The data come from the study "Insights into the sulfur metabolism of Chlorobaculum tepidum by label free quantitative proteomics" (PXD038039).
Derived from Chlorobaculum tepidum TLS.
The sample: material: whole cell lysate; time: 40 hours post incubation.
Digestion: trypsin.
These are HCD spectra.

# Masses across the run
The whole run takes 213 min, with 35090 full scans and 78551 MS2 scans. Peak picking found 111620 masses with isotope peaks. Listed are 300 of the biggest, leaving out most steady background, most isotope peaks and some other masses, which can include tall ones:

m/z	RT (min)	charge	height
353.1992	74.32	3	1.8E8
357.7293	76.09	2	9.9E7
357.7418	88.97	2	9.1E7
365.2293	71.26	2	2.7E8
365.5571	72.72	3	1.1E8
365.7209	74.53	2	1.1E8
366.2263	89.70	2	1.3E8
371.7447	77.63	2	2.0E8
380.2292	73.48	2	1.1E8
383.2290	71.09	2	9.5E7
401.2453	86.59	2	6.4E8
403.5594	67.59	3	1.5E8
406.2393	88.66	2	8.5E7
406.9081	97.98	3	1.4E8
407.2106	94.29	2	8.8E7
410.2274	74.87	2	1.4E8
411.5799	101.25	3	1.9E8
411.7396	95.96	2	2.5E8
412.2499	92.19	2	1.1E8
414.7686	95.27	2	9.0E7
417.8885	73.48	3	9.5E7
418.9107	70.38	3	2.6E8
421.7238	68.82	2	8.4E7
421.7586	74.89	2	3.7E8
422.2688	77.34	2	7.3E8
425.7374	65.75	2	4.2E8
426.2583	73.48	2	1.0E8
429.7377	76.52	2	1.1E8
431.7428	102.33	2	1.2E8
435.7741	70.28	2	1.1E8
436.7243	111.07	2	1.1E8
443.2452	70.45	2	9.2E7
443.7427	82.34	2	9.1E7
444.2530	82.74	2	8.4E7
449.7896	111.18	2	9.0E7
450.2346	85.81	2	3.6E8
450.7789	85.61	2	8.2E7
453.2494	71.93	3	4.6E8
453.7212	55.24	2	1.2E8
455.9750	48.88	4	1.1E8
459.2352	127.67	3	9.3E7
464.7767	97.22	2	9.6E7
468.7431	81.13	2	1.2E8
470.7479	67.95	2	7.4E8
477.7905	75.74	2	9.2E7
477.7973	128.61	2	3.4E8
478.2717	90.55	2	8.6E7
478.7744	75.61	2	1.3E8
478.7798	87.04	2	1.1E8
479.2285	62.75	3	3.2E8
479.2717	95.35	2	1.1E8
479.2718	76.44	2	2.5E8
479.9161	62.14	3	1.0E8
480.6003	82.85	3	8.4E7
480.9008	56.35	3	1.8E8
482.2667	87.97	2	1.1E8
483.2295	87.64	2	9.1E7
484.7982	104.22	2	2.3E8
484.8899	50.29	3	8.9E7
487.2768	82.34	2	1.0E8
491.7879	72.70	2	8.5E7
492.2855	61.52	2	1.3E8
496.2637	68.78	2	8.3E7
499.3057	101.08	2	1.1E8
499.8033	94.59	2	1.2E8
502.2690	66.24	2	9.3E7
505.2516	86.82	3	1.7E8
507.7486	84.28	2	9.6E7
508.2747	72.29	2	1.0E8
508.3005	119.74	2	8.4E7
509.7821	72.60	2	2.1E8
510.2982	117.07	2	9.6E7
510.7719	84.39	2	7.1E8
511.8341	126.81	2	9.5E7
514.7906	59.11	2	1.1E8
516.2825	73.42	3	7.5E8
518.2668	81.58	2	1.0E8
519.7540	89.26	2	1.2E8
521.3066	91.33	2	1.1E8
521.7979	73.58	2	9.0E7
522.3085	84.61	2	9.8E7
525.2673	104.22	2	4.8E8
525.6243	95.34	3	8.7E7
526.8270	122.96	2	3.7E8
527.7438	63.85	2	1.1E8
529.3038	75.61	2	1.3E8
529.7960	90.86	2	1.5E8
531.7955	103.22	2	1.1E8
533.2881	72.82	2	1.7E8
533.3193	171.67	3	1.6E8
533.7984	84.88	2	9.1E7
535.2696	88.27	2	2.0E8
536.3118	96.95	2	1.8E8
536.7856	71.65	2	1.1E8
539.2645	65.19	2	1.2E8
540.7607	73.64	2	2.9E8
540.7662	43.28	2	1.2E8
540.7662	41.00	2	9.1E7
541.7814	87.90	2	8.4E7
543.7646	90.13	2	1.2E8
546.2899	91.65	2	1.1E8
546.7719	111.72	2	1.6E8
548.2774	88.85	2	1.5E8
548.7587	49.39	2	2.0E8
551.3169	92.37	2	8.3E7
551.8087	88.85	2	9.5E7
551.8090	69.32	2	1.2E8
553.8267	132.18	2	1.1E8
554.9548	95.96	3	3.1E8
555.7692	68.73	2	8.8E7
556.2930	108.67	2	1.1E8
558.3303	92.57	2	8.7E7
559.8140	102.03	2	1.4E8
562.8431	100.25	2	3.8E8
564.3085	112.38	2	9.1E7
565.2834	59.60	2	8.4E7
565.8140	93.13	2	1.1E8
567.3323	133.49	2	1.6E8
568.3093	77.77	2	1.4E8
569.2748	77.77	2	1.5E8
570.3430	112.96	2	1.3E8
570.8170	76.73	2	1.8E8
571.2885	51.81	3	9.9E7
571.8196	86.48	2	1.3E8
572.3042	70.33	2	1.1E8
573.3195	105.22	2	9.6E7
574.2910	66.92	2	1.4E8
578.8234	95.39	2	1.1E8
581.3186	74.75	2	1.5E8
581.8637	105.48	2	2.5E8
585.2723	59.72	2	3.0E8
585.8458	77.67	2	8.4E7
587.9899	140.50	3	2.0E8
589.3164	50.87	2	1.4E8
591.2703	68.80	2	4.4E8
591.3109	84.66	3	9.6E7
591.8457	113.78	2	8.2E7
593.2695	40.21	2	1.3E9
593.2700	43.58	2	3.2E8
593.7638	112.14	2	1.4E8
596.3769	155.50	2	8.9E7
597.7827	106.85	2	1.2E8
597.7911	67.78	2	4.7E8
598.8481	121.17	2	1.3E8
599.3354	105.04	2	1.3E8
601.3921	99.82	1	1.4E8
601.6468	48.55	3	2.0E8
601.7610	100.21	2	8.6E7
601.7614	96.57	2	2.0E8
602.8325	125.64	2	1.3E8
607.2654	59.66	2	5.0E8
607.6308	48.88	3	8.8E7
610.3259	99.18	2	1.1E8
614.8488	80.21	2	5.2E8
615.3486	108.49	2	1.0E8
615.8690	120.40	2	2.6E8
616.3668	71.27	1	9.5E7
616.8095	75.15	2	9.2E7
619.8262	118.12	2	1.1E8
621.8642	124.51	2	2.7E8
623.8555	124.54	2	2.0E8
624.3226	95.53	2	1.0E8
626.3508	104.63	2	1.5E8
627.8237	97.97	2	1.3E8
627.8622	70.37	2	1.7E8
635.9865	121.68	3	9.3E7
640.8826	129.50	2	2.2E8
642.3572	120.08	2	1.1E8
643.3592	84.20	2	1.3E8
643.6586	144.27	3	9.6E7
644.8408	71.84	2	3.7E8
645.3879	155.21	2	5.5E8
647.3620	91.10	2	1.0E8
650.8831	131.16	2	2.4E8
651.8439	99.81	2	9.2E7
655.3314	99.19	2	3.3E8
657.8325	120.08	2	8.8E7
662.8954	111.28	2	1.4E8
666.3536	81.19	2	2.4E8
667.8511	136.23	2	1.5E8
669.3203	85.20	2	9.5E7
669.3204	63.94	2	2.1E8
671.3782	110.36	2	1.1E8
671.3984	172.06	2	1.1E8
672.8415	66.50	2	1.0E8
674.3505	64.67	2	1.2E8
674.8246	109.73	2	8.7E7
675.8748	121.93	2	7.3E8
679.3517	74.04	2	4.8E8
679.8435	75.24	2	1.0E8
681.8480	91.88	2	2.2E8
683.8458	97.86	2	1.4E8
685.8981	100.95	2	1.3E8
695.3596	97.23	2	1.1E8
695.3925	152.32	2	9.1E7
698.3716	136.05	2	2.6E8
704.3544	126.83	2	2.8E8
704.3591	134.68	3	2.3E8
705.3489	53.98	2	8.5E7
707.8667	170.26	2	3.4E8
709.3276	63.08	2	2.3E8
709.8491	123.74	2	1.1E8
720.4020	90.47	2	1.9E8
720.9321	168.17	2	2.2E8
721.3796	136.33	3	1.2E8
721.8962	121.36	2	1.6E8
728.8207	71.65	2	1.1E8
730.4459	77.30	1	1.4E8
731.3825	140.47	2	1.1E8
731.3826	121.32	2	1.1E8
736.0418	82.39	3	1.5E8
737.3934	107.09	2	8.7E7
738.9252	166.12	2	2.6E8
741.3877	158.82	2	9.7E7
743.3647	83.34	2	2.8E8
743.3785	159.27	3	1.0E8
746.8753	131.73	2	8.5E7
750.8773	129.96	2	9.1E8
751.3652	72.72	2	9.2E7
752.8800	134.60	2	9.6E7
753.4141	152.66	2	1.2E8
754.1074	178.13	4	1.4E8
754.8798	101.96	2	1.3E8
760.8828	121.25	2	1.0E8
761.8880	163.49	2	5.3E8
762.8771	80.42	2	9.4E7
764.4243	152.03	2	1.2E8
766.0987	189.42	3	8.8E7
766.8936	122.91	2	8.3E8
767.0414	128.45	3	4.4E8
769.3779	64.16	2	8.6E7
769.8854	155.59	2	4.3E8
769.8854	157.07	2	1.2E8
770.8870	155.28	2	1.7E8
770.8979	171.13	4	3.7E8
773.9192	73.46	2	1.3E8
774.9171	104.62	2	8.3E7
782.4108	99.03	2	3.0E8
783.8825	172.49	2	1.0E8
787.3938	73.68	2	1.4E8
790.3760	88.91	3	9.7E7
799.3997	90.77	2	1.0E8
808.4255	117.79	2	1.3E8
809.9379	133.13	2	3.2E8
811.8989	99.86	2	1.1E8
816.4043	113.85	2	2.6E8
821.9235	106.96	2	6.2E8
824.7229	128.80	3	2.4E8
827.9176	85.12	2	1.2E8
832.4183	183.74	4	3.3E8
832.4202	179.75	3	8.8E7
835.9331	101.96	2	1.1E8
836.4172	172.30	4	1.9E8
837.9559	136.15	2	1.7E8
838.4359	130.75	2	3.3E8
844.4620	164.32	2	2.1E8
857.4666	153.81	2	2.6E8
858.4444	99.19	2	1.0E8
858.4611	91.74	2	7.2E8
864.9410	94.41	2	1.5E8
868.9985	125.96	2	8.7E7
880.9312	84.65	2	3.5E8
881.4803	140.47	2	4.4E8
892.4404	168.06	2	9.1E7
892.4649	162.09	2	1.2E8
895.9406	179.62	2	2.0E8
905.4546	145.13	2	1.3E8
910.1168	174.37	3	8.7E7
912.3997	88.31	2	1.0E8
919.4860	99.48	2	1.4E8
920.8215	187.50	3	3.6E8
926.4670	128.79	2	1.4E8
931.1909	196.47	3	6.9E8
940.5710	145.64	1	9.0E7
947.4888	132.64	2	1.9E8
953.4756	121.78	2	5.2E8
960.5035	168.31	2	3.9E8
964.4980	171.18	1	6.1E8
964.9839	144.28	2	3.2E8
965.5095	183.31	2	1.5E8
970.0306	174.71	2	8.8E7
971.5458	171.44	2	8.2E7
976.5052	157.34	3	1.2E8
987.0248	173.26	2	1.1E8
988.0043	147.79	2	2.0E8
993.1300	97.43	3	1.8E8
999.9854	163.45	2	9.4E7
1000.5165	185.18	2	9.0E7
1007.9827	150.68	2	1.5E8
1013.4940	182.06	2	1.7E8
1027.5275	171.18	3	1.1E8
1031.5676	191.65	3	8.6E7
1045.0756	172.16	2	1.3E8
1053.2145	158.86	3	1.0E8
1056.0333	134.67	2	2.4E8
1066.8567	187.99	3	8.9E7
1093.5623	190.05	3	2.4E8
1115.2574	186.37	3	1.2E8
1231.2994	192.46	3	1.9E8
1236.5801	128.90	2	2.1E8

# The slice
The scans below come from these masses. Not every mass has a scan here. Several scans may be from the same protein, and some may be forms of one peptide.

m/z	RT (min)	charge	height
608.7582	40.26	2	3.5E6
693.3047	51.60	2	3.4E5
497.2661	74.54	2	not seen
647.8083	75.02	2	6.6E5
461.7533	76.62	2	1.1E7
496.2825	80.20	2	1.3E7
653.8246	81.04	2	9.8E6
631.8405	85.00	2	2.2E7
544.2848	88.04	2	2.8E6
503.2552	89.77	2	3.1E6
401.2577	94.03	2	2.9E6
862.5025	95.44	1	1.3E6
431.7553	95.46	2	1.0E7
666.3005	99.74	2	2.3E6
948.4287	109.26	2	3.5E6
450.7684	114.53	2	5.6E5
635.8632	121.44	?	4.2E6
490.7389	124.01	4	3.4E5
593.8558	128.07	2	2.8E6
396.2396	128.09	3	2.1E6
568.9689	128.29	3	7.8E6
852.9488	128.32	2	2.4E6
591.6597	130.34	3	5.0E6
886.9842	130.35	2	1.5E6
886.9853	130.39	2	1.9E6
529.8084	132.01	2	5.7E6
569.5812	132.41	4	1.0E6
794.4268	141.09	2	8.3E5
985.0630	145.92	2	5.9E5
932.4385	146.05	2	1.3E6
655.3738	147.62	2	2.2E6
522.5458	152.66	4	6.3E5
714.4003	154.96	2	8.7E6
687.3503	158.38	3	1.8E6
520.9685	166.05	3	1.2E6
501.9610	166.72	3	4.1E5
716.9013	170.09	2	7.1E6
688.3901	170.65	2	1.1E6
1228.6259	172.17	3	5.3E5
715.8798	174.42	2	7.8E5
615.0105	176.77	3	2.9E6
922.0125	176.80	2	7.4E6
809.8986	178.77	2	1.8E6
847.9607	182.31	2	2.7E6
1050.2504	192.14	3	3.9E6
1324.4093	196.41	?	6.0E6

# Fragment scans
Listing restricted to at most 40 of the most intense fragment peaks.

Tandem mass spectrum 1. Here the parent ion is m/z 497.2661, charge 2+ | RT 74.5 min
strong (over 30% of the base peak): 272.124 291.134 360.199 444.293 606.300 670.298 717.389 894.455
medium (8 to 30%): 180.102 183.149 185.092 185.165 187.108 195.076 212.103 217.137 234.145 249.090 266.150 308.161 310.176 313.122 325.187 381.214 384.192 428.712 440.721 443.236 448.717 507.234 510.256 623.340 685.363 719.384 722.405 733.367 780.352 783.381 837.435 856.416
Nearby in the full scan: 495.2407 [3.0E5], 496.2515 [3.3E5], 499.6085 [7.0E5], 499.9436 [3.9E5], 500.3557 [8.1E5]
Candidates, best first:
* VGDVIEAYK | secure
Peak annotations: 272.124 is b3, 310.176 is y2, 381.214 is y3, 510.256 is y4, 623.340 is y5, 722.405 is y6, 837.435 is y7, 894.455 is y8

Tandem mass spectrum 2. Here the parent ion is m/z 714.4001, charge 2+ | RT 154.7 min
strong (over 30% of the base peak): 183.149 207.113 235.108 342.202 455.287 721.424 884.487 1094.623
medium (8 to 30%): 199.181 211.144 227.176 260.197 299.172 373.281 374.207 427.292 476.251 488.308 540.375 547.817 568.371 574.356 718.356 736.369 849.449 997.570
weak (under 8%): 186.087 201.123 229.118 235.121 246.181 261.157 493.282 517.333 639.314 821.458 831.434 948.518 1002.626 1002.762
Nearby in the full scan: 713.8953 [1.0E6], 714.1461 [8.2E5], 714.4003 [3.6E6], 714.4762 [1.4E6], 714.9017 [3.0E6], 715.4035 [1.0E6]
Candidates, best first:
* YAVPLYFGSALVK | secure
Peak annotations: 183.149 is internal PL-CO, 207.113 is a2, 211.144 is internal PL, 235.108 is b2, 246.181 is y2, 374.207 is internal PLY, 517.333 is y5, 547.817 is y10++, 574.356 is y6, 721.424 is y7, 884.487 is y8, 997.570 is y9, 1094.623 is y10

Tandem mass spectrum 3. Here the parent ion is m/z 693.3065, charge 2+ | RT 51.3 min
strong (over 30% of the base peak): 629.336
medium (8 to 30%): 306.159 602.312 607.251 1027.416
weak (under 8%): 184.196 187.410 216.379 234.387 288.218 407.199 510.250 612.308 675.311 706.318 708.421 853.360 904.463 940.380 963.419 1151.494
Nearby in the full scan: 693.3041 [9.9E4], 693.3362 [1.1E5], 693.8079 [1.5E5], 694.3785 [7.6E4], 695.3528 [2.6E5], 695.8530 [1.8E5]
Candidates, best first:
* VASTSSM(+15.99)VGEDMR | secure
Peak annotations: 306.159 is y2, 607.251 is y5, 706.318 is y6, 853.360 is y7, 940.380 is y8, 963.419 is y9-CH4SO, 1027.416 is y9, 1151.494 is y11-CH4SO

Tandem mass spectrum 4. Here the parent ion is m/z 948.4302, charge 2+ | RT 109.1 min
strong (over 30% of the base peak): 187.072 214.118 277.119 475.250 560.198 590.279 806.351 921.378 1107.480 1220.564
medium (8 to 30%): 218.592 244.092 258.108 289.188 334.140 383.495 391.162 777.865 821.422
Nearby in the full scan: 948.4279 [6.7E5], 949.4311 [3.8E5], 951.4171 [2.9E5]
Candidates, best first:
* GEFENVLSVDSEDGEAAK | secure
Peak annotations: 187.072 is b2, 214.118 is internal NV, 244.092 is internal EN, 258.108 is internal GEA, 277.119 is internal EF, 289.188 is y3, 334.140 is b3, 391.162 is internal FEN, 475.250 is y5, 560.198 is b5-NH3, 590.279 is y6, 806.351 is y8, 921.378 is y9, 1107.480 is y11, 1220.564 is y12

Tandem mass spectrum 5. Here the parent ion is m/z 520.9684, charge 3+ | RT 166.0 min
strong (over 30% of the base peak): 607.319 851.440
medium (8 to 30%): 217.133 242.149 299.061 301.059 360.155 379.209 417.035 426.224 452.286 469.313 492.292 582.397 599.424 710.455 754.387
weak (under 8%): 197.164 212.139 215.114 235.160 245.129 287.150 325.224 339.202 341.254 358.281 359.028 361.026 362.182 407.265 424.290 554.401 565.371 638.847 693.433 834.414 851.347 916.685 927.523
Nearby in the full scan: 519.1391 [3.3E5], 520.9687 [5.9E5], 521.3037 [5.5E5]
Candidates, best first:
* KVLQIQPFDIFRG | secure
Peak annotations: 215.114 is y2-NH3, 217.133 is internal PF-CO, 235.160 is b4++, 242.149 is internal LQ, 245.129 is internal PF, 339.202 is internal IQP, 341.254 is b3, 360.155 is internal PFD, 362.182 is y3-NH3, 379.209 is y3, 426.224 is y7++, 452.286 is b4-NH3, 469.313 is b4, 492.292 is y4, 554.401 is a5, 565.371 is b5-NH3, 582.397 is b5, 607.319 is y5, 693.433 is b6-NH3, 710.455 is b6, 754.387 is y6, 834.414 is y7-NH3, 851.440 is y7

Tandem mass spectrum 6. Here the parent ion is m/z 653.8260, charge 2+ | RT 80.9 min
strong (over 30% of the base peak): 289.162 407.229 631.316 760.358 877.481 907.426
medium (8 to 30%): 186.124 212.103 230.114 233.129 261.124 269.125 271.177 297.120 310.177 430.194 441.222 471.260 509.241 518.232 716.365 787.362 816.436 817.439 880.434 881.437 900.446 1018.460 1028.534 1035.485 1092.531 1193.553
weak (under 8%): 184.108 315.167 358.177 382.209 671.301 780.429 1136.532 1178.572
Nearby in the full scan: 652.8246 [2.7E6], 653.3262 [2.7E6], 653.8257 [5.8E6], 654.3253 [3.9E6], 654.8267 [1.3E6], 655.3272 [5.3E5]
Candidates, best first:
* IGTQFEINDNR | secure
Peak annotations: 212.103 is internal TQ-H2O, 230.114 is internal TQ, 289.162 is y2, 382.209 is b4-H2O, 509.241 is y8-H2O++, 518.232 is y4, 631.316 is y5, 760.358 is y6, 907.426 is y7, 1018.460 is y8-NH3, 1035.485 is y8, 1136.532 is y9, 1193.553 is y10

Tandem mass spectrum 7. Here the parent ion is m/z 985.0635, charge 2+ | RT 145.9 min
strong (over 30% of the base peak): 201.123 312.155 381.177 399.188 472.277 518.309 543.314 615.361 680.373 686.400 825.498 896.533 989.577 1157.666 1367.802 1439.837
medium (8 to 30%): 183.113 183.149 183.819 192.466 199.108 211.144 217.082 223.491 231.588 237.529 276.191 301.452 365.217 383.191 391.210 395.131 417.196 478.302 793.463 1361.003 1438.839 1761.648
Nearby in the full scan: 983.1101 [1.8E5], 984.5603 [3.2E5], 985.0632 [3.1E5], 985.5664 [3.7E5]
Candidates, best first:
* ESLSIAPLPAPVLHAPEVK via the M+1 peak | secure
Peak annotations: 183.113 is internal SL-H2O, 183.149 is internal PL-CO, 201.123 is internal SL, 211.144 is internal PL, 217.082 is b2, 312.155 is b3-H2O, 365.217 is internal PAPV, 399.188 is b4-H2O, 417.196 is b4, 472.277 is y4, 478.302 is internal PAPVL, 518.309 is internal PVLHA, 543.314 is y5, 615.361 is internal PAPVLH, 680.373 is y6, 793.463 is y7, 989.577 is y9, 1157.666 is y11, 1367.802 is y13, 1438.839 is y14, 1439.837 is y14 13C

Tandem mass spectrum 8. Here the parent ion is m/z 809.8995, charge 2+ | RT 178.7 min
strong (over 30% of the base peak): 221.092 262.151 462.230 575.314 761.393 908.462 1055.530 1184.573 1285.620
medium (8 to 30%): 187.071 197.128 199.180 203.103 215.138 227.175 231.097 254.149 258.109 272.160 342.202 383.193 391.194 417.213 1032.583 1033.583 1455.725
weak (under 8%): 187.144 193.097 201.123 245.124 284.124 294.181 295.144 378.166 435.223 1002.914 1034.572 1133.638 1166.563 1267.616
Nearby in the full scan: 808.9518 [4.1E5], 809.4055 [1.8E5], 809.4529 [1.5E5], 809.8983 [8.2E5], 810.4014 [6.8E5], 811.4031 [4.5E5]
Candidates, best first:
* YGLTEFFWLAESR | secure
Peak annotations: 187.144 is internal LT-CO, 193.097 is a2, 197.128 is internal LT-H2O, 203.103 is internal TE-CO, 215.138 is internal LT, 221.092 is b2, 231.097 is internal TE, 245.124 is y2-NH3, 254.149 is internal GLT-H2O, 262.151 is y2, 272.160 is internal GLT, 295.144 is internal FF, 378.166 is internal TEF, 391.194 is y3, 417.213 is b4-H2O, 435.223 is b4, 462.230 is y4, 575.314 is y5, 761.393 is y6, 908.462 is y7, 1055.530 is y8, 1166.563 is y9-H2O, 1184.573 is y9, 1267.616 is y10-H2O, 1285.620 is y10, 1455.725 is y12

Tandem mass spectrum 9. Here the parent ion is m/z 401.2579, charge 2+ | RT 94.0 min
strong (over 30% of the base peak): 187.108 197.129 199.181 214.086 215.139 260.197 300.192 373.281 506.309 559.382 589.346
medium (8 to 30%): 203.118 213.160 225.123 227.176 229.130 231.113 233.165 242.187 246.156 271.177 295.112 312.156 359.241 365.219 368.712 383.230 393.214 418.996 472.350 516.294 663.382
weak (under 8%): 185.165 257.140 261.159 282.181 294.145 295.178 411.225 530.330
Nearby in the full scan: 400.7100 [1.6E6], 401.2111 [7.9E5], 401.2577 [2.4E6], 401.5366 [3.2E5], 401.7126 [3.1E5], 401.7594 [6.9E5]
Candidates, best first:
* ELSVIIK | secure
Peak annotations: 215.139 is a2, 225.123 is b2-H2O, 242.187 is y2-H2O, 260.197 is y2, 282.181 is internal LSV-H2O, 300.192 is internal LSV, 312.156 is b3-H2O, 373.281 is y3, 411.225 is b4-H2O, 472.350 is y4, 559.382 is y5

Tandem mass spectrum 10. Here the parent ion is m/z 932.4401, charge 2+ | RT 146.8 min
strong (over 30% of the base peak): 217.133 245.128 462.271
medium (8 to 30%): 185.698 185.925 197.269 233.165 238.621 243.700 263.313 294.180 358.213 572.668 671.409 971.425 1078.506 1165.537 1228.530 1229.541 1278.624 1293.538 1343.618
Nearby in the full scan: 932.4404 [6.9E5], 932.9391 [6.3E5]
Candidates, best first: unknown

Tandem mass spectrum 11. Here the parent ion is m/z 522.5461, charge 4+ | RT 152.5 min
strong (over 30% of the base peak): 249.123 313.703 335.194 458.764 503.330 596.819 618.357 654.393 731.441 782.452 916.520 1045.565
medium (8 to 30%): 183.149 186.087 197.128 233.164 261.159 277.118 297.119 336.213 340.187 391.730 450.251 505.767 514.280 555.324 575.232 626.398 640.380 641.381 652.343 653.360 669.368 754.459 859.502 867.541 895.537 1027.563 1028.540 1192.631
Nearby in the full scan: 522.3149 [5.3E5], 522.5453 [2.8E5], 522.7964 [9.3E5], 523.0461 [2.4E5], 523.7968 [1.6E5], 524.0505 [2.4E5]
Candidates, best first:
* LLRDGVQIFEGQLDSLKR | secure
Peak annotations: 186.087 is internal GQ, 233.164 is internal IF-CO, 249.123 is internal FE-CO, 261.159 is internal IF, 277.118 is internal FE, 391.730 is b7++, 450.251 is y8-NH3++, 458.764 is y8++, 503.330 is y4, 514.280 is y9-H2O++, 555.324 is b5, 596.819 is y10++, 618.357 is y5, 626.398 is a6, 653.360 is y11++, 654.393 is b6, 731.441 is y6, 754.459 is a7, 782.452 is b7, 859.502 is y7, 867.541 is a8, 895.537 is b8, 916.520 is y8, 1027.563 is y9-H2O, 1028.540 is y9-NH3, 1045.565 is y9, 1192.631 is y10

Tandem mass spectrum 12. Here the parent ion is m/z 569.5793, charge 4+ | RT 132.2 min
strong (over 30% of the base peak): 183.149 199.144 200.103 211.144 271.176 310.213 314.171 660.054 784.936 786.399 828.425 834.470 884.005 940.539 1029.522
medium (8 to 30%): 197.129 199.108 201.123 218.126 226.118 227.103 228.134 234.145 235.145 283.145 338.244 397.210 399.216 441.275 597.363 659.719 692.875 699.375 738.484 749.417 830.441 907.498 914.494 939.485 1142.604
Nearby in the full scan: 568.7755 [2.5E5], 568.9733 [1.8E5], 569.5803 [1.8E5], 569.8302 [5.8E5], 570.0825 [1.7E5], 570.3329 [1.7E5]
Candidates, best first:
* AAGVPIVVAINKIDKPEANVEK | secure
Peak annotations: 200.103 is b3, 228.134 is internal AGV, 310.213 is internal VPI, 659.719 is y18+++, 660.054 is y18+++ 13C, 692.875 is y12++, 749.417 is y13++, 784.936 is y14++, 786.399 is y7, 834.470 is y15++, 884.005 is y16++, 914.494 is y8, 940.539 is y17++, 1029.522 is y9, 1142.604 is y10

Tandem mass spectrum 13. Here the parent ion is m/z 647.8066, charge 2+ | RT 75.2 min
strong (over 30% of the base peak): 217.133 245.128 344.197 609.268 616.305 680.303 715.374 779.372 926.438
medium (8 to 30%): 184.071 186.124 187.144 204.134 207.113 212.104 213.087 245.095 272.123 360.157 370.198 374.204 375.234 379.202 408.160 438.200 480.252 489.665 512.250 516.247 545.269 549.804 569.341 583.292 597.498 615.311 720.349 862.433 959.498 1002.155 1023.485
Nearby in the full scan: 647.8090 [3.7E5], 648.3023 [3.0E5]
Candidates, best first:
* VGDPFVAGNSM(+15.99)GK | secure
Peak annotations: 186.124 is y2-H2O, 204.134 is y2, 272.123 is b3, 344.197 is internal PFV, 360.157 is internal DPF, 374.204 is y4-CH4SO, 438.200 is y4, 480.252 is y10-CH4SO++, 512.250 is y10++, 516.247 is b5, 545.269 is y6-CH4SO, 609.268 is y6, 615.311 is b6, 616.305 is y7-CH4SO, 680.303 is y7, 715.374 is y8-CH4SO, 779.372 is y8, 926.438 is y9, 959.498 is y10-CH4SO, 1023.485 is y10

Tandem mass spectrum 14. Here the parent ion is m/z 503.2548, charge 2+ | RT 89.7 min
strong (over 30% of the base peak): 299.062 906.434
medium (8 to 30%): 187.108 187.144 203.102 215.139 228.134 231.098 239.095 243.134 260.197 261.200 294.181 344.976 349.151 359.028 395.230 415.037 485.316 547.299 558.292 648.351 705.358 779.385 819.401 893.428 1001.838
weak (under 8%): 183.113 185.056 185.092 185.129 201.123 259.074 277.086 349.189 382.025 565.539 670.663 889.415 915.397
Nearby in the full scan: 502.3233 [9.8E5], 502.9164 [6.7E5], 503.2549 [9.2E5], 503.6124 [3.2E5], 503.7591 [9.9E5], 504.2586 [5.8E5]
Candidates, best first:
* VSNFYTFK | secure
Peak annotations: 187.108 is b2, 294.181 is y2, 349.151 is internal SNF, 395.230 is y3, 558.292 is y4, 705.358 is y5, 819.401 is y6, 889.415 is y7-NH3, 906.434 is y7
Probable co-eluting peptide: INMTPAGFR [z=2] - 228.134 is b2, 547.299 is y5, 648.351 is y6, 779.385 is y7, 893.428 is y8

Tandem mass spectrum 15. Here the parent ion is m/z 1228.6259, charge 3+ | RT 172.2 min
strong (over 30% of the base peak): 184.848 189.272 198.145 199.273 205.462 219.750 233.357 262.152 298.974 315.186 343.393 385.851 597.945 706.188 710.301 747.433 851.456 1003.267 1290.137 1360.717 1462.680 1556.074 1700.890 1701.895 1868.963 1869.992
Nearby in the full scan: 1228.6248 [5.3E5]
Candidates, best first: unassigned

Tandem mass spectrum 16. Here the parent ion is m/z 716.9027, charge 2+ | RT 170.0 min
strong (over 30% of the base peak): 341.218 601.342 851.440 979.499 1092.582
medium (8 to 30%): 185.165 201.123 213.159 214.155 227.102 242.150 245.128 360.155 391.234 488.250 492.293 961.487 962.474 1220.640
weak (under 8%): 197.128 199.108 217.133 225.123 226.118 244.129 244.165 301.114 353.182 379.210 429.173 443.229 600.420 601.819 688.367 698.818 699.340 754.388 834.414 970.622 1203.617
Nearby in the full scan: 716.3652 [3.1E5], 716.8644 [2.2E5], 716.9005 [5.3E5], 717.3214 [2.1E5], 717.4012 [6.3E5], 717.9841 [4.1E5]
Relative to scan 5, this peptide measures about 128.09 Da lighter. The peaks in common include that scan's y3, y4, y6 and y7. Shifted by that mass: scan 5's b3 to 213.159 (b2 here), b4 to 341.218 (b3 here).
Candidates, best first:
* VLQIQPFDIFRG | secure
Peak annotations: 185.165 is a2, 213.159 is b2, 214.155 is internal LQ-CO, 217.133 is internal PF-CO, 226.118 is internal QP, 242.150 is internal LQ, 245.128 is internal PF, 341.218 is b3, 360.155 is internal PFD, 379.210 is y3, 492.293 is y4, 601.819 is y10-H2O++, 754.388 is y6, 834.414 is y7-NH3, 851.440 is y7, 961.487 is y8-H2O, 962.474 is y8-NH3, 979.499 is y8, 1092.582 is y9, 1203.617 is y10-NH3, 1220.640 is y10

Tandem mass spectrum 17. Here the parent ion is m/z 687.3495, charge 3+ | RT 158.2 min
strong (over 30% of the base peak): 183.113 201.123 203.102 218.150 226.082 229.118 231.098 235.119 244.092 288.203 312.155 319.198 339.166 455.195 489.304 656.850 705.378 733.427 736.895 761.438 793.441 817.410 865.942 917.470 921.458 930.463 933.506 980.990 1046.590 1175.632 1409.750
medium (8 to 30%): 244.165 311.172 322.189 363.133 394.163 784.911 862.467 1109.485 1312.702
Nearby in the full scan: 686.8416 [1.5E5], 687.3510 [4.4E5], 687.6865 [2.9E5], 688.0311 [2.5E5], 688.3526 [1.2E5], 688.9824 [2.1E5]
Candidates, best first:
* VTEYASPHELAELMGLTAK | secure
Peak annotations: 183.113 is b2-H2O, 201.123 is b2, 203.102 is internal TE-CO, 218.150 is y2, 231.098 is internal TE, 235.119 is internal PH, 312.155 is b3-H2O, 319.198 is y3, 394.163 is internal TEY, 489.304 is y5, 656.850 is y12++, 705.378 is y13++, 733.427 is y7, 862.467 is y8, 865.942 is y16++, 921.458 is y17-H2O++, 930.463 is y17++, 933.506 is y9, 980.990 is y18++, 1046.590 is y10, 1175.632 is y11, 1312.702 is y12, 1409.750 is y13

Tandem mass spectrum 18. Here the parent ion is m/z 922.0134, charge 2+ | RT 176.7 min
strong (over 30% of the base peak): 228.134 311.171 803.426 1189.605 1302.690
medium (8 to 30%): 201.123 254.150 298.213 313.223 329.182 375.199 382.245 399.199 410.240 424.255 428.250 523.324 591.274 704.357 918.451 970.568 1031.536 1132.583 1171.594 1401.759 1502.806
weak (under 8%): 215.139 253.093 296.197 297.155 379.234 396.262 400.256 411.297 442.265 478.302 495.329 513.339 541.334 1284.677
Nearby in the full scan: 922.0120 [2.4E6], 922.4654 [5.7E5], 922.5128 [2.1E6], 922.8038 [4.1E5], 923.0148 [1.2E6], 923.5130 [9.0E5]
Candidates, best first:
* IGGLTVLGTIDVISEAER | secure
Peak annotations: 201.123 is internal TV, 215.139 is internal LT, 228.134 is b3, 329.182 is internal GGLT, 375.199 is y3, 424.255 is b5-H2O, 442.265 is b5, 513.339 is a6, 523.324 is b6-H2O, 541.334 is b6, 591.274 is y5, 704.357 is y6, 803.426 is y7, 918.451 is y8, 1031.536 is y9, 1132.583 is y10, 1171.594 is y11-H2O, 1189.605 is y11, 1284.677 is y12-H2O, 1302.690 is y12, 1401.759 is y13, 1502.806 is y14

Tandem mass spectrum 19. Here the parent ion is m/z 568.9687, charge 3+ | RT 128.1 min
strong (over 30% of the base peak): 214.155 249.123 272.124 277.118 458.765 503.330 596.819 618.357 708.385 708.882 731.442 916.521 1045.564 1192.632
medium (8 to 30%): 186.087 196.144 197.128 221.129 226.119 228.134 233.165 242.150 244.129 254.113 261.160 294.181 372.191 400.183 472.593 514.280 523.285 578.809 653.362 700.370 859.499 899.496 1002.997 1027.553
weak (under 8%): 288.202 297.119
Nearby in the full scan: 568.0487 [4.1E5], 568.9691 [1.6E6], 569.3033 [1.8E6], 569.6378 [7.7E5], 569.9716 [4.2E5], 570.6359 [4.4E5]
Compared with scan 11, this peptide measures about 382.27 Da lighter. Shared peaks include that scan's y6, y7, y8, y8++, y9, y10, y10++ and y11++. Moved by the same mass: that scan's b6 to 272.124 (b3 here), b7 to 400.183 (b4 here).
Candidates, best first:
* DGVQIFEGQLDSLKR | secure
Peak annotations: 186.087 is internal GQ, 214.155 is internal QI-CO, 228.134 is internal VQ, 233.165 is internal IF-CO, 242.150 is internal QI, 244.129 is a3, 249.123 is internal FE-CO, 254.113 is b3-H2O, 261.160 is internal IF, 272.124 is b3, 277.118 is internal FE, 400.183 is b4, 458.765 is y8++, 503.330 is y4, 514.280 is y9-H2O++, 523.285 is y9++, 596.819 is y10++, 618.357 is y5, 653.362 is y11++, 708.385 is y12-H2O++, 708.882 is y12-NH3++, 731.442 is y6, 859.499 is y7, 899.496 is y8-NH3, 916.521 is y8, 1027.553 is y9-H2O, 1045.564 is y9, 1192.632 is y10

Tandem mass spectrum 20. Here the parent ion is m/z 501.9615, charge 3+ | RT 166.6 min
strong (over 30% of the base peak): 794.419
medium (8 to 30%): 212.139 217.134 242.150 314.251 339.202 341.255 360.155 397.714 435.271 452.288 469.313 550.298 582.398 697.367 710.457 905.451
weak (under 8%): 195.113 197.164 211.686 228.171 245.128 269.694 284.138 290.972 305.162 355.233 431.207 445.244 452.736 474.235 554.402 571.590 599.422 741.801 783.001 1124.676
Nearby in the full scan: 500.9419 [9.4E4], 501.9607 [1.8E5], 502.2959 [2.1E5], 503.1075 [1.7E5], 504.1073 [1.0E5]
Compared with scan 5, the neutral mass is about 57.02 Da lighter. Shared peaks include scan 5's b3, b4, b5 and b6. Shifted by that mass, divided by the ion's charge: scan 5's y4 to 435.271 (y3 here), y5 to 550.298 (y4 here), y6 to 697.367 (y5 here), y7 to 794.419 (y6 here), y7++ to 397.714 (y6++ here).
Candidates, best first:
* KVLQIQPFDIFR | secure
Peak annotations: 217.134 is internal PF-CO, 228.171 is b2, 242.150 is internal LQ, 245.128 is internal PF, 305.162 is y2-NH3, 339.202 is internal IQP, 341.255 is b3, 355.233 is internal LQI, 360.155 is internal PFD, 397.714 is y6++, 435.271 is y3, 452.288 is b4-NH3, 452.736 is y7-H2O++, 469.313 is b4, 550.298 is y4, 554.402 is a5, 582.398 is b5, 697.367 is y5, 710.457 is b6, 794.419 is y6, 905.451 is y7-NH3

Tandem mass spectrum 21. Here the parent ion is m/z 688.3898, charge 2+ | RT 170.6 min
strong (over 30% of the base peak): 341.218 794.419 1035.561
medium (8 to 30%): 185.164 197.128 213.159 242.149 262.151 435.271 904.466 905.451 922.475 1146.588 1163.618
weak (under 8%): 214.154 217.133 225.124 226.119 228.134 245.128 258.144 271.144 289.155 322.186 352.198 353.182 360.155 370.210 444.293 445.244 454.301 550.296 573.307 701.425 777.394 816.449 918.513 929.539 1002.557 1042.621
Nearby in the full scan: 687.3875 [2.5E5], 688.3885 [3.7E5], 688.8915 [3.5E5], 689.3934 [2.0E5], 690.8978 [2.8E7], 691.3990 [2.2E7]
Compared with scan 16, the neutral mass is about 57.03 Da lighter. Recurring here: scan 16's b2 and b3. Moved by the same mass: that scan's y3 to 322.186 (y2 here), y4 to 435.271 (y3 here), y7 to 794.419 (y6 here), y8 to 922.475 (y7 here), y9 to 1035.561 (y8 here).
Candidates, best first:
* VLQIQPFDIFR | secure
Peak annotations: 185.164 is a2, 213.159 is b2, 214.154 is internal LQ-CO, 217.133 is internal PF-CO, 226.119 is internal QP, 242.149 is internal LQ, 245.128 is internal PF, 322.186 is y2, 341.218 is b3, 360.155 is internal PFD, 370.210 is internal QIQ, 435.271 is y3, 454.301 is b4, 550.296 is y4, 573.307 is y9-H2O++, 777.394 is y6-NH3, 794.419 is y6, 904.466 is y7-H2O, 905.451 is y7-NH3, 922.475 is y7, 1035.561 is y8, 1146.588 is y9-NH3, 1163.618 is y9

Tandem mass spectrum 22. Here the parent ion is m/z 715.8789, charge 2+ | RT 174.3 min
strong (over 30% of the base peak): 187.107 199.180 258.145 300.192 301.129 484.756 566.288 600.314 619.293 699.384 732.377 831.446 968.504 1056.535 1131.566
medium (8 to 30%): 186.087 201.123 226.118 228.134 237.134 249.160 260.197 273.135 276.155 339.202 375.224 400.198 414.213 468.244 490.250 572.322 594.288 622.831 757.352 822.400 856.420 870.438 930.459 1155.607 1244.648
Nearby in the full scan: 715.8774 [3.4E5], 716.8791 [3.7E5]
Candidates, best first:
* SVIYHVLEDVEK | secure
Peak annotations: 187.107 is b2, 237.134 is internal HV, 258.145 is y2-H2O, 273.135 is internal YH-CO, 276.155 is y2, 300.192 is b3, 301.129 is internal YH, 375.224 is y3, 400.198 is internal YHV, 414.213 is internal IYH, 484.756 is y8++, 490.250 is y4, 566.288 is y9++, 572.322 is a5, 600.314 is b5, 619.293 is y5, 622.831 is y10++, 699.384 is b6, 732.377 is y6, 831.446 is y7, 968.504 is y8, 1056.535 is b9, 1131.566 is y9, 1155.607 is b10, 1244.648 is y10

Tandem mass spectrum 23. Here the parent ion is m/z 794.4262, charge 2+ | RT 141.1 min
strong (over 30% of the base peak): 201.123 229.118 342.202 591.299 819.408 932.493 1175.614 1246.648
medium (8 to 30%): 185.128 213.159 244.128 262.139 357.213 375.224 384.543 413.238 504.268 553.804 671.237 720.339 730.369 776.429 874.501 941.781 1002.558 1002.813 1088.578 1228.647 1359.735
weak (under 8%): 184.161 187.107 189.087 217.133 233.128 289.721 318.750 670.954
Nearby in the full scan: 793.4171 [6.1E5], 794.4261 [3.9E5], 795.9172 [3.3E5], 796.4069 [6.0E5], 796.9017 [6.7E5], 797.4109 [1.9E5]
Candidates, best first:
* DILASGVIVESELDK | secure
Peak annotations: 185.128 is internal LA, 201.123 is a2, 213.159 is internal VI, 229.118 is b2, 244.128 is y2-H2O, 262.139 is y2, 342.202 is b3, 357.213 is y3-H2O, 375.224 is y3, 413.238 is b4, 504.268 is y4, 591.299 is y5, 720.339 is y6, 819.408 is y7, 932.493 is y8, 1088.578 is y10, 1175.614 is y11, 1228.647 is y12-H2O, 1246.648 is y12, 1359.735 is y13

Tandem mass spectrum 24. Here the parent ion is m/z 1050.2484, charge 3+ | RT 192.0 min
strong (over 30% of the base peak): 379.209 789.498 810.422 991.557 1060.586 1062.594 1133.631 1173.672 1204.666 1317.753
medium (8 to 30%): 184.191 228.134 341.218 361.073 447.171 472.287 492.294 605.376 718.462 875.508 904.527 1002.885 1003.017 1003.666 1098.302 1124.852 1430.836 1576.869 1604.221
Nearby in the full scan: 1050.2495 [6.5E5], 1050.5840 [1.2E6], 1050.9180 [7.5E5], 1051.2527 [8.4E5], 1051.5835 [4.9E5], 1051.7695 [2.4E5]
Candidates, best first:
* VQIIHQGVGQITETDVLLAAASDAIIIGFR | secure
Peak annotations: 228.134 is b2, 341.218 is b3, 379.209 is y3, 447.171 is internal TETD, 492.294 is y4, 605.376 is y5, 718.462 is y6, 789.498 is y7, 810.422 is b15++, 875.508 is b8, 904.527 is y8, 991.557 is y9, 1060.586 is b10, 1062.594 is y10, 1133.631 is y11, 1173.672 is b11, 1204.666 is y12, 1317.753 is y13, 1430.836 is y14

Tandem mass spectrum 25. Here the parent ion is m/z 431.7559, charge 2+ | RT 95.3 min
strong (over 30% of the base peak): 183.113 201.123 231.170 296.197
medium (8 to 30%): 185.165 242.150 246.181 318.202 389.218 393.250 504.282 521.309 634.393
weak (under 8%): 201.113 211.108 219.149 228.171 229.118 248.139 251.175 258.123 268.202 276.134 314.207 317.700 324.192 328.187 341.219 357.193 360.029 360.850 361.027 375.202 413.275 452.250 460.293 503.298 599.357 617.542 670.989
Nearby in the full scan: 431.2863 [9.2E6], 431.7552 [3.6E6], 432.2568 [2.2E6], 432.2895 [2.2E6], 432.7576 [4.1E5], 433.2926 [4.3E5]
Candidates, best first:
* EVLQFVK | secure
Peak annotations: 201.123 is a2, 211.108 is b2-H2O, 228.171 is y2-H2O, 229.118 is b2, 242.150 is internal LQ, 246.181 is y2, 248.139 is internal QF-CO, 276.134 is internal QF, 314.207 is a3, 317.700 is y5++, 324.192 is b3-H2O, 341.219 is internal VLQ, 375.202 is internal QFV, 389.218 is internal LQF, 393.250 is y3, 452.250 is b4-H2O, 503.298 is y4-H2O, 504.282 is y4-NH3, 521.309 is y4, 634.393 is y5

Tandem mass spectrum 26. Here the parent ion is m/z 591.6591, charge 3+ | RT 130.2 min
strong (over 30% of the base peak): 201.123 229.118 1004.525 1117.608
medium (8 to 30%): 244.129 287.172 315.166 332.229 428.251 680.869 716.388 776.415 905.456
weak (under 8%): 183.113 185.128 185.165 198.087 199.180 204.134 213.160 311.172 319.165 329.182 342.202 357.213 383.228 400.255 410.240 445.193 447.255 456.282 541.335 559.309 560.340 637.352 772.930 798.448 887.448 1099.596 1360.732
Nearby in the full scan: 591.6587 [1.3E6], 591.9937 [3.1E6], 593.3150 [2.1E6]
Compared with scan 23, this peptide measures about 185.12 Da heavier. Shared peaks include scan 23's b2 and b3. Shifted by that mass: that scan's y2 to 447.255 (y4 here), y3 to 560.340 (y5 here), y5 to 776.415 (y7 here), y6 to 905.456 (y8 here), y7 to 1004.525 (y9 here).
Candidates, best first:
* DILASGVIVESELDKGK | secure
Peak annotations: 185.128 is internal LA, 185.165 is internal VI-CO, 201.123 is a2, 204.134 is y2, 213.160 is internal VI, 229.118 is b2, 244.129 is internal DK, 315.166 is internal ASGV, 329.182 is internal LASG, 332.229 is y3, 342.202 is b3, 357.213 is internal LDK, 445.193 is internal VESE, 447.255 is y4, 559.309 is y10++, 560.340 is y5, 637.352 is y12++, 680.869 is y13++, 716.388 is y14++, 772.930 is y15++, 776.415 is y7, 887.448 is y8-H2O, 905.456 is y8, 1004.525 is y9, 1099.596 is y10-H2O, 1117.608 is y10, 1360.732 is y13

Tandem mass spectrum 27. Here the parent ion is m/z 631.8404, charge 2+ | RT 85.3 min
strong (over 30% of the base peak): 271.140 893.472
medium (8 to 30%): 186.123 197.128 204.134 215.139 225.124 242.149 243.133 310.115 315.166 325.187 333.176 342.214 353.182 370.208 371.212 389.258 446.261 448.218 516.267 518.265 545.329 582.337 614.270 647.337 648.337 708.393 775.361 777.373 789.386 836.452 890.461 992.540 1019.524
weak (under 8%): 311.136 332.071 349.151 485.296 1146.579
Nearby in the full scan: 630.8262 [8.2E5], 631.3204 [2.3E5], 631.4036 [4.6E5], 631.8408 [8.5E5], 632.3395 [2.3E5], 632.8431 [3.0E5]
Candidates, best first:
* VGNVGGAYVLEGK | secure
Peak annotations: 186.123 is y2-H2O, 204.134 is y2, 215.139 is internal LE-CO, 225.124 is internal LE-H2O, 243.133 is internal LE, 271.140 is b3, 315.166 is y3-H2O, 333.176 is y3, 342.214 is a4, 349.151 is internal GGAY, 353.182 is b4-NH3, 370.208 is b4, 446.261 is y4, 545.329 is y5, 708.393 is y6, 836.452 is y8, 893.472 is y9, 992.540 is y10, 1146.579 is y12-NH3

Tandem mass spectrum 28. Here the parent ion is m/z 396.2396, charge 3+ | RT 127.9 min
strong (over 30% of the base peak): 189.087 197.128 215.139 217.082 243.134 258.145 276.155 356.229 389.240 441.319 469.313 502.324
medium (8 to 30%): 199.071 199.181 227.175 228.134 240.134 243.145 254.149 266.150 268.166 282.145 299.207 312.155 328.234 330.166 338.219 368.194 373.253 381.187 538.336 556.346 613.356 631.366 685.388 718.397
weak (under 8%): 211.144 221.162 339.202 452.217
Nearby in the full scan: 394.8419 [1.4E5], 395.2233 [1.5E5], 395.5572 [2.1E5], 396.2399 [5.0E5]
Candidates, best first:
* KGIGISELLEK | secure
Peak annotations: 189.087 is internal SE-CO, 199.071 is internal SE-H2O, 199.181 is internal LL-CO, 215.139 is internal EL-CO, 217.082 is internal SE, 227.175 is internal LL, 228.134 is internal GIG, 243.134 is internal EL, 258.145 is y2-H2O, 276.155 is y2, 299.207 is b3, 312.155 is internal ISE-H2O, 328.234 is a4, 330.166 is internal ISE, 338.219 is b4-H2O, 339.202 is b4-NH3, 356.229 is b4, 389.240 is y3, 441.319 is a5, 469.313 is b5, 502.324 is y4, 538.336 is b6-H2O, 556.346 is b6, 613.356 is y5-H2O, 631.366 is y5, 685.388 is b7, 718.397 is y6

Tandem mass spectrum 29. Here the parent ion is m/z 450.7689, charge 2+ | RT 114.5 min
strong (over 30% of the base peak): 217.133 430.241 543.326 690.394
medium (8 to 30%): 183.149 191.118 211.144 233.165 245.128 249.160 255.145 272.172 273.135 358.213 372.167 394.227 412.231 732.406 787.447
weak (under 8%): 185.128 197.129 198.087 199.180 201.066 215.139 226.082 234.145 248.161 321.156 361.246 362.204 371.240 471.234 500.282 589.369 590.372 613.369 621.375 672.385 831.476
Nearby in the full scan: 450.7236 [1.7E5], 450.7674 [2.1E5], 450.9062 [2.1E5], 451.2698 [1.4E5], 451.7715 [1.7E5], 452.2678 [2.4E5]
Candidates, best first:
* LPFIGTPR | secure
Peak annotations: 183.149 is a2, 211.144 is b2, 217.133 is internal PF-CO, 245.128 is internal PF, 255.145 is y2-NH3, 272.172 is y2, 358.213 is b3, 394.227 is y7++, 412.231 is y4-H2O, 430.241 is y4, 543.326 is y5, 672.385 is y6-H2O, 690.394 is y6, 787.447 is y7

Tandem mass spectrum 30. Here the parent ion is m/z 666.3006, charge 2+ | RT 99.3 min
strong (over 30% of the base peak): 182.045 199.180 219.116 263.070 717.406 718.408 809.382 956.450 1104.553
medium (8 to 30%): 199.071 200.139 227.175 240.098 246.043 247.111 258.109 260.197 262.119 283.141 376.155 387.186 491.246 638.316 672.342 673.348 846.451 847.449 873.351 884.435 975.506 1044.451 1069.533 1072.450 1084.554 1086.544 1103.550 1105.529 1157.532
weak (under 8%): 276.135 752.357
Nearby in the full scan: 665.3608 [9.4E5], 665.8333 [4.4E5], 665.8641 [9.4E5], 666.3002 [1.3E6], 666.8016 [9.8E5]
Candidates, best first:
* DM(+15.99)IFGNFSQEK | secure
Peak annotations: 199.071 is b2-CH4SO, 263.070 is b2, 376.155 is b3, 387.186 is y3-NH3, 491.246 is y4, 638.316 is y5, 752.357 is y6, 809.382 is y7, 956.450 is y8, 1069.533 is y9

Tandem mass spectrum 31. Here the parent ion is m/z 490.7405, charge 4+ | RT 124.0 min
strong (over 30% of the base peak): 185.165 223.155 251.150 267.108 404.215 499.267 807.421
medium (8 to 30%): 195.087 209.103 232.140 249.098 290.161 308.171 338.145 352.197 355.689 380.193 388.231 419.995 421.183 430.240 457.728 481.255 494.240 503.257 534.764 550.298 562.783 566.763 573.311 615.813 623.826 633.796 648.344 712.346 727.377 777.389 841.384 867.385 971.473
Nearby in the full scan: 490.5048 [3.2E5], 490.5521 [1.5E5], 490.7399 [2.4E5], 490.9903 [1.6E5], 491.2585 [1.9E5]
Candidates, best first:
* HITFLDTPGHEAFTAM(+15.99)R | secure
Peak annotations: 223.155 is a2, 251.150 is b2, 338.145 is internal HEA, 352.197 is b3, 421.183 is internal PGHE, 430.240 is y4-CH4SO, 481.255 is b4-H2O, 494.240 is y4, 499.267 is b4, 534.764 is y10-CH4SO++, 566.763 is y10++, 648.344 is y6-CH4SO, 712.346 is y6, 727.377 is b6, 777.389 is y7-CH4SO, 841.384 is y7, 971.473 is y9-CH4SO

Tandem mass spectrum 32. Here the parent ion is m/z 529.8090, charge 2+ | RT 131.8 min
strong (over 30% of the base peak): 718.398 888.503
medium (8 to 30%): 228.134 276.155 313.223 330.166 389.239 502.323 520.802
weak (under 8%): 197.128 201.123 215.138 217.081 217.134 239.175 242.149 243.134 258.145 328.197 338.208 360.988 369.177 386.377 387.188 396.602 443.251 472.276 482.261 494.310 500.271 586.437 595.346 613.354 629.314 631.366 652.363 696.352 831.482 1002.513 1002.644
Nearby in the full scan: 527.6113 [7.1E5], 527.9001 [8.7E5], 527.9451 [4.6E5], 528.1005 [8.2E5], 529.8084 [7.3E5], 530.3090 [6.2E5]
Against scan 28, the neutral mass is about 128.09 Da lighter. The peaks in common include that scan's y2, y3, y4, y5 and y6. Shifted by that mass: that scan's b4 to 228.134 (b3 here).
Candidates, best first:
* GIGISELLEK | secure
Peak annotations: 201.123 is internal IS, 215.138 is internal EL-CO, 217.081 is internal SE, 228.134 is b3, 243.134 is internal EL, 258.145 is y2-H2O, 276.155 is y2, 330.166 is internal ISE, 387.188 is internal GISE, 389.239 is y3, 443.251 is internal ISEL, 502.323 is y4, 520.802 is parent-H2O++, 613.354 is y5-H2O, 631.366 is y5, 652.363 is b7-H2O, 718.398 is y6, 831.482 is y7, 888.503 is y8

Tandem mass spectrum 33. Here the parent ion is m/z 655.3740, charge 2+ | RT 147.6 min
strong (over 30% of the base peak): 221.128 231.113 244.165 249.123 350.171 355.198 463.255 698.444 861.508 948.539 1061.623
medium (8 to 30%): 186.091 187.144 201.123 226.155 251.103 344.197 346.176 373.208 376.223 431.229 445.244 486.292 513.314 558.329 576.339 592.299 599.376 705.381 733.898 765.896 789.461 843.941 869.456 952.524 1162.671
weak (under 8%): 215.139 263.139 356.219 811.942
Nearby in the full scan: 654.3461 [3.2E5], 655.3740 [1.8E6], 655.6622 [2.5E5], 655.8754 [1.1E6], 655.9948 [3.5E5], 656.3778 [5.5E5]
Candidates, best first:
* FTISYVLIEPK | secure
Peak annotations: 187.144 is internal TI-CO, 201.123 is internal IS, 215.139 is internal TI, 221.128 is a2, 226.155 is y2-H2O, 231.113 is b2-H2O, 244.165 is y2, 249.123 is b2, 251.103 is internal SY, 263.139 is internal YV, 344.197 is b3-H2O, 350.171 is internal SYV, 355.198 is y3-H2O, 356.219 is internal LIE, 373.208 is y3, 376.223 is internal YVL, 431.229 is b4-H2O, 463.255 is internal ISYV, 486.292 is y4, 599.376 is y5, 698.444 is y6, 861.508 is y7, 948.539 is y8, 1061.623 is y9, 1162.671 is y10

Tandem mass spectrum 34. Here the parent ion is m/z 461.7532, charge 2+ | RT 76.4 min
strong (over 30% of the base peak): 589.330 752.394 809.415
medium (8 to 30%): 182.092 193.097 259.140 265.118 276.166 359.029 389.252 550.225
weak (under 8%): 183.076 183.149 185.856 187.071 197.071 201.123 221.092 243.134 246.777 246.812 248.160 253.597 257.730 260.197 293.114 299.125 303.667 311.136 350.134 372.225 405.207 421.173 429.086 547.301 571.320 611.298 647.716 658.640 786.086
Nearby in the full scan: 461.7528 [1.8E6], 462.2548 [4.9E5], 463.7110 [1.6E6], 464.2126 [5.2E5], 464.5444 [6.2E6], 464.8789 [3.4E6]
Candidates, best first:
* LGYEALTR | secure
Peak annotations: 193.097 is internal GY-CO, 221.092 is internal GY, 259.140 is y2-NH3, 265.118 is internal YE-CO, 276.166 is y2, 293.114 is internal YE, 350.134 is internal GYE, 372.225 is y3-NH3, 389.252 is y3, 405.207 is y7++, 421.173 is internal GYEA, 571.320 is y5-H2O, 589.330 is y5, 752.394 is y6, 809.415 is y7

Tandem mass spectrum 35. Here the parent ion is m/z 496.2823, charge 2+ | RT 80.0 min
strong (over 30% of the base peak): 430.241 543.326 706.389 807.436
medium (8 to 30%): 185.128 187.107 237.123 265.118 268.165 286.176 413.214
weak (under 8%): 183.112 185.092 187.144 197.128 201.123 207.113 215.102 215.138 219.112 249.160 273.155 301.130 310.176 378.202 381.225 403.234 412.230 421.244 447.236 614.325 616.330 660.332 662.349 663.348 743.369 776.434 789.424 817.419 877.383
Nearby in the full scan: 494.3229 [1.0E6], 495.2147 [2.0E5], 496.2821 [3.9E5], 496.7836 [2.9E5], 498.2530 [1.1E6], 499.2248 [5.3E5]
Candidates, best first:
* AITYIPSAR | secure
Peak annotations: 185.092 is internal PS, 185.128 is b2, 187.144 is internal IT-CO, 197.128 is internal IT-H2O, 207.113 is y4-NH3++, 215.138 is internal IT, 237.123 is internal TY-CO, 265.118 is internal TY, 268.165 is b3-H2O, 286.176 is b3, 378.202 is internal ITY, 412.230 is y4-H2O, 413.214 is y4-NH3, 430.241 is y4, 543.326 is y5, 706.389 is y6, 789.424 is y7-H2O, 807.436 is y7

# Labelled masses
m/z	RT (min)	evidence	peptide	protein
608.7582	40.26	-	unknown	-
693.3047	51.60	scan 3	VASTSSM(+15.99)VGEDMR	infB
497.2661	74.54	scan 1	VGDVIEAYK	infB
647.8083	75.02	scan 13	VGDPFVAGNSM(+15.99)GK	infB
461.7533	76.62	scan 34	LGYEALTR	ABC-type export system, membrane protein (Q8KEY1)
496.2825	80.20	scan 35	AITYIPSAR	ABC-type export system, membrane protein (Q8KEY1)
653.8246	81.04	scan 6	IGTQFEINDNR	ABC-type export system, membrane protein (Q8KEY1)
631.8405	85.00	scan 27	VGNVGGAYVLEGK	infB
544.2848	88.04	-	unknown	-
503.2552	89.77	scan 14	VSNFYTFK	ABC-type export system, membrane protein (Q8KEY1)
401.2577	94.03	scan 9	ELSVIIK	infB
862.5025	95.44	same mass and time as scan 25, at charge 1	EVLQFVK	infB
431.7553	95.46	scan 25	EVLQFVK	infB
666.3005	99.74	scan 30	DM(+15.99)IFGNFSQEK	infB
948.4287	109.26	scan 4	GEFENVLSVDSEDGEAAK	infB
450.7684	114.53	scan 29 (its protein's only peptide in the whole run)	LPFIGTPR	Yip1 domain-containing protein (Q8KEX3) (rests on one peptide)
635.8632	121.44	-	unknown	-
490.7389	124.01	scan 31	HITFLDTPGHEAFTAM(+15.99)R	infB
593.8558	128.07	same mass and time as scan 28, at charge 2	KGIGISELLEK	infB
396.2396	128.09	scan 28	KGIGISELLEK	infB
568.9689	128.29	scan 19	DGVQIFEGQLDSLKR	infB
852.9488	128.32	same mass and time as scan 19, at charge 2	DGVQIFEGQLDSLKR	infB
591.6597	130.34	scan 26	DILASGVIVESELDKGK	infB
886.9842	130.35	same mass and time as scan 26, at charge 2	DILASGVIVESELDKGK	infB
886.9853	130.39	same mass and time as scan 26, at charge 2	DILASGVIVESELDKGK	infB
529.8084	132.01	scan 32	GIGISELLEK	infB
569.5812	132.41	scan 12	AAGVPIVVAINKIDKPEANVEK	infB
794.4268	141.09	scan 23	DILASGVIVESELDK	infB
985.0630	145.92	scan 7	ESLSIAPLPAPVLHAPEVK via the M+1 peak	infB
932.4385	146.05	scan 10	unknown	-
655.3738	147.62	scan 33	FTISYVLIEPK	ABC-type export system, membrane protein (Q8KEY1)
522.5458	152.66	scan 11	LLRDGVQIFEGQLDSLKR	infB
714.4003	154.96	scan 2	YAVPLYFGSALVK	ABC-type export system, membrane protein (Q8KEY1)
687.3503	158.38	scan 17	VTEYASPHELAELMGLTAK	infB
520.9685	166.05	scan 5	KVLQIQPFDIFRG	ABC-type export system, membrane protein (Q8KEY1)
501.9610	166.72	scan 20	KVLQIQPFDIFR	ABC-type export system, membrane protein (Q8KEY1)
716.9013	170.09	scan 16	VLQIQPFDIFRG	ABC-type export system, membrane protein (Q8KEY1)
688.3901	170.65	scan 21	VLQIQPFDIFR	ABC-type export system, membrane protein (Q8KEY1)
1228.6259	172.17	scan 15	unknown	-
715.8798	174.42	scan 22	SVIYHVLEDVEK	infB
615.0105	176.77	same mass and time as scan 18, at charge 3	IGGLTVLGTIDVISEAER	infB
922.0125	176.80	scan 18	IGGLTVLGTIDVISEAER	infB
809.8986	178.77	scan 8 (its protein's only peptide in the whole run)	YGLTEFFWLAESR	Uncharacterized protein (Q8KCY4) (rests on one peptide)
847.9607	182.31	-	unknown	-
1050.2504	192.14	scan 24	VQIIHQGVGQITETDVLLAAASDAIIIGFR	infB
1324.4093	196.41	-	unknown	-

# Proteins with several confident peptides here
- Scans 1, 3, 4, 7, 9, 11, 12, 13, 17, 18, 19, 22, 23, 24, 25, 26, 27, 28, 30, 31 and 32: 21 peptides of Translation initiation factor IF-2 (infB, Q8KFT1). These scans cover residues 25-31, 37-60, 96-114, 200-217, 235-252, 335-353, 462-478, 511-532, 560-570, 587-603, 618-630, 713-719, 743-772, 794-805, 834-846, 855-872 and 898-906 of its 914 residues.
- Scans 2, 5, 6, 14, 16, 20, 21, 33, 34 and 35: 10 peptides of ABC-type export system, membrane protein (CT0551, Q8KEY1). These scans cover residues 96-108, 163-173, 200-219, 234-241, 248-255 and 372-384 of its 384 residues.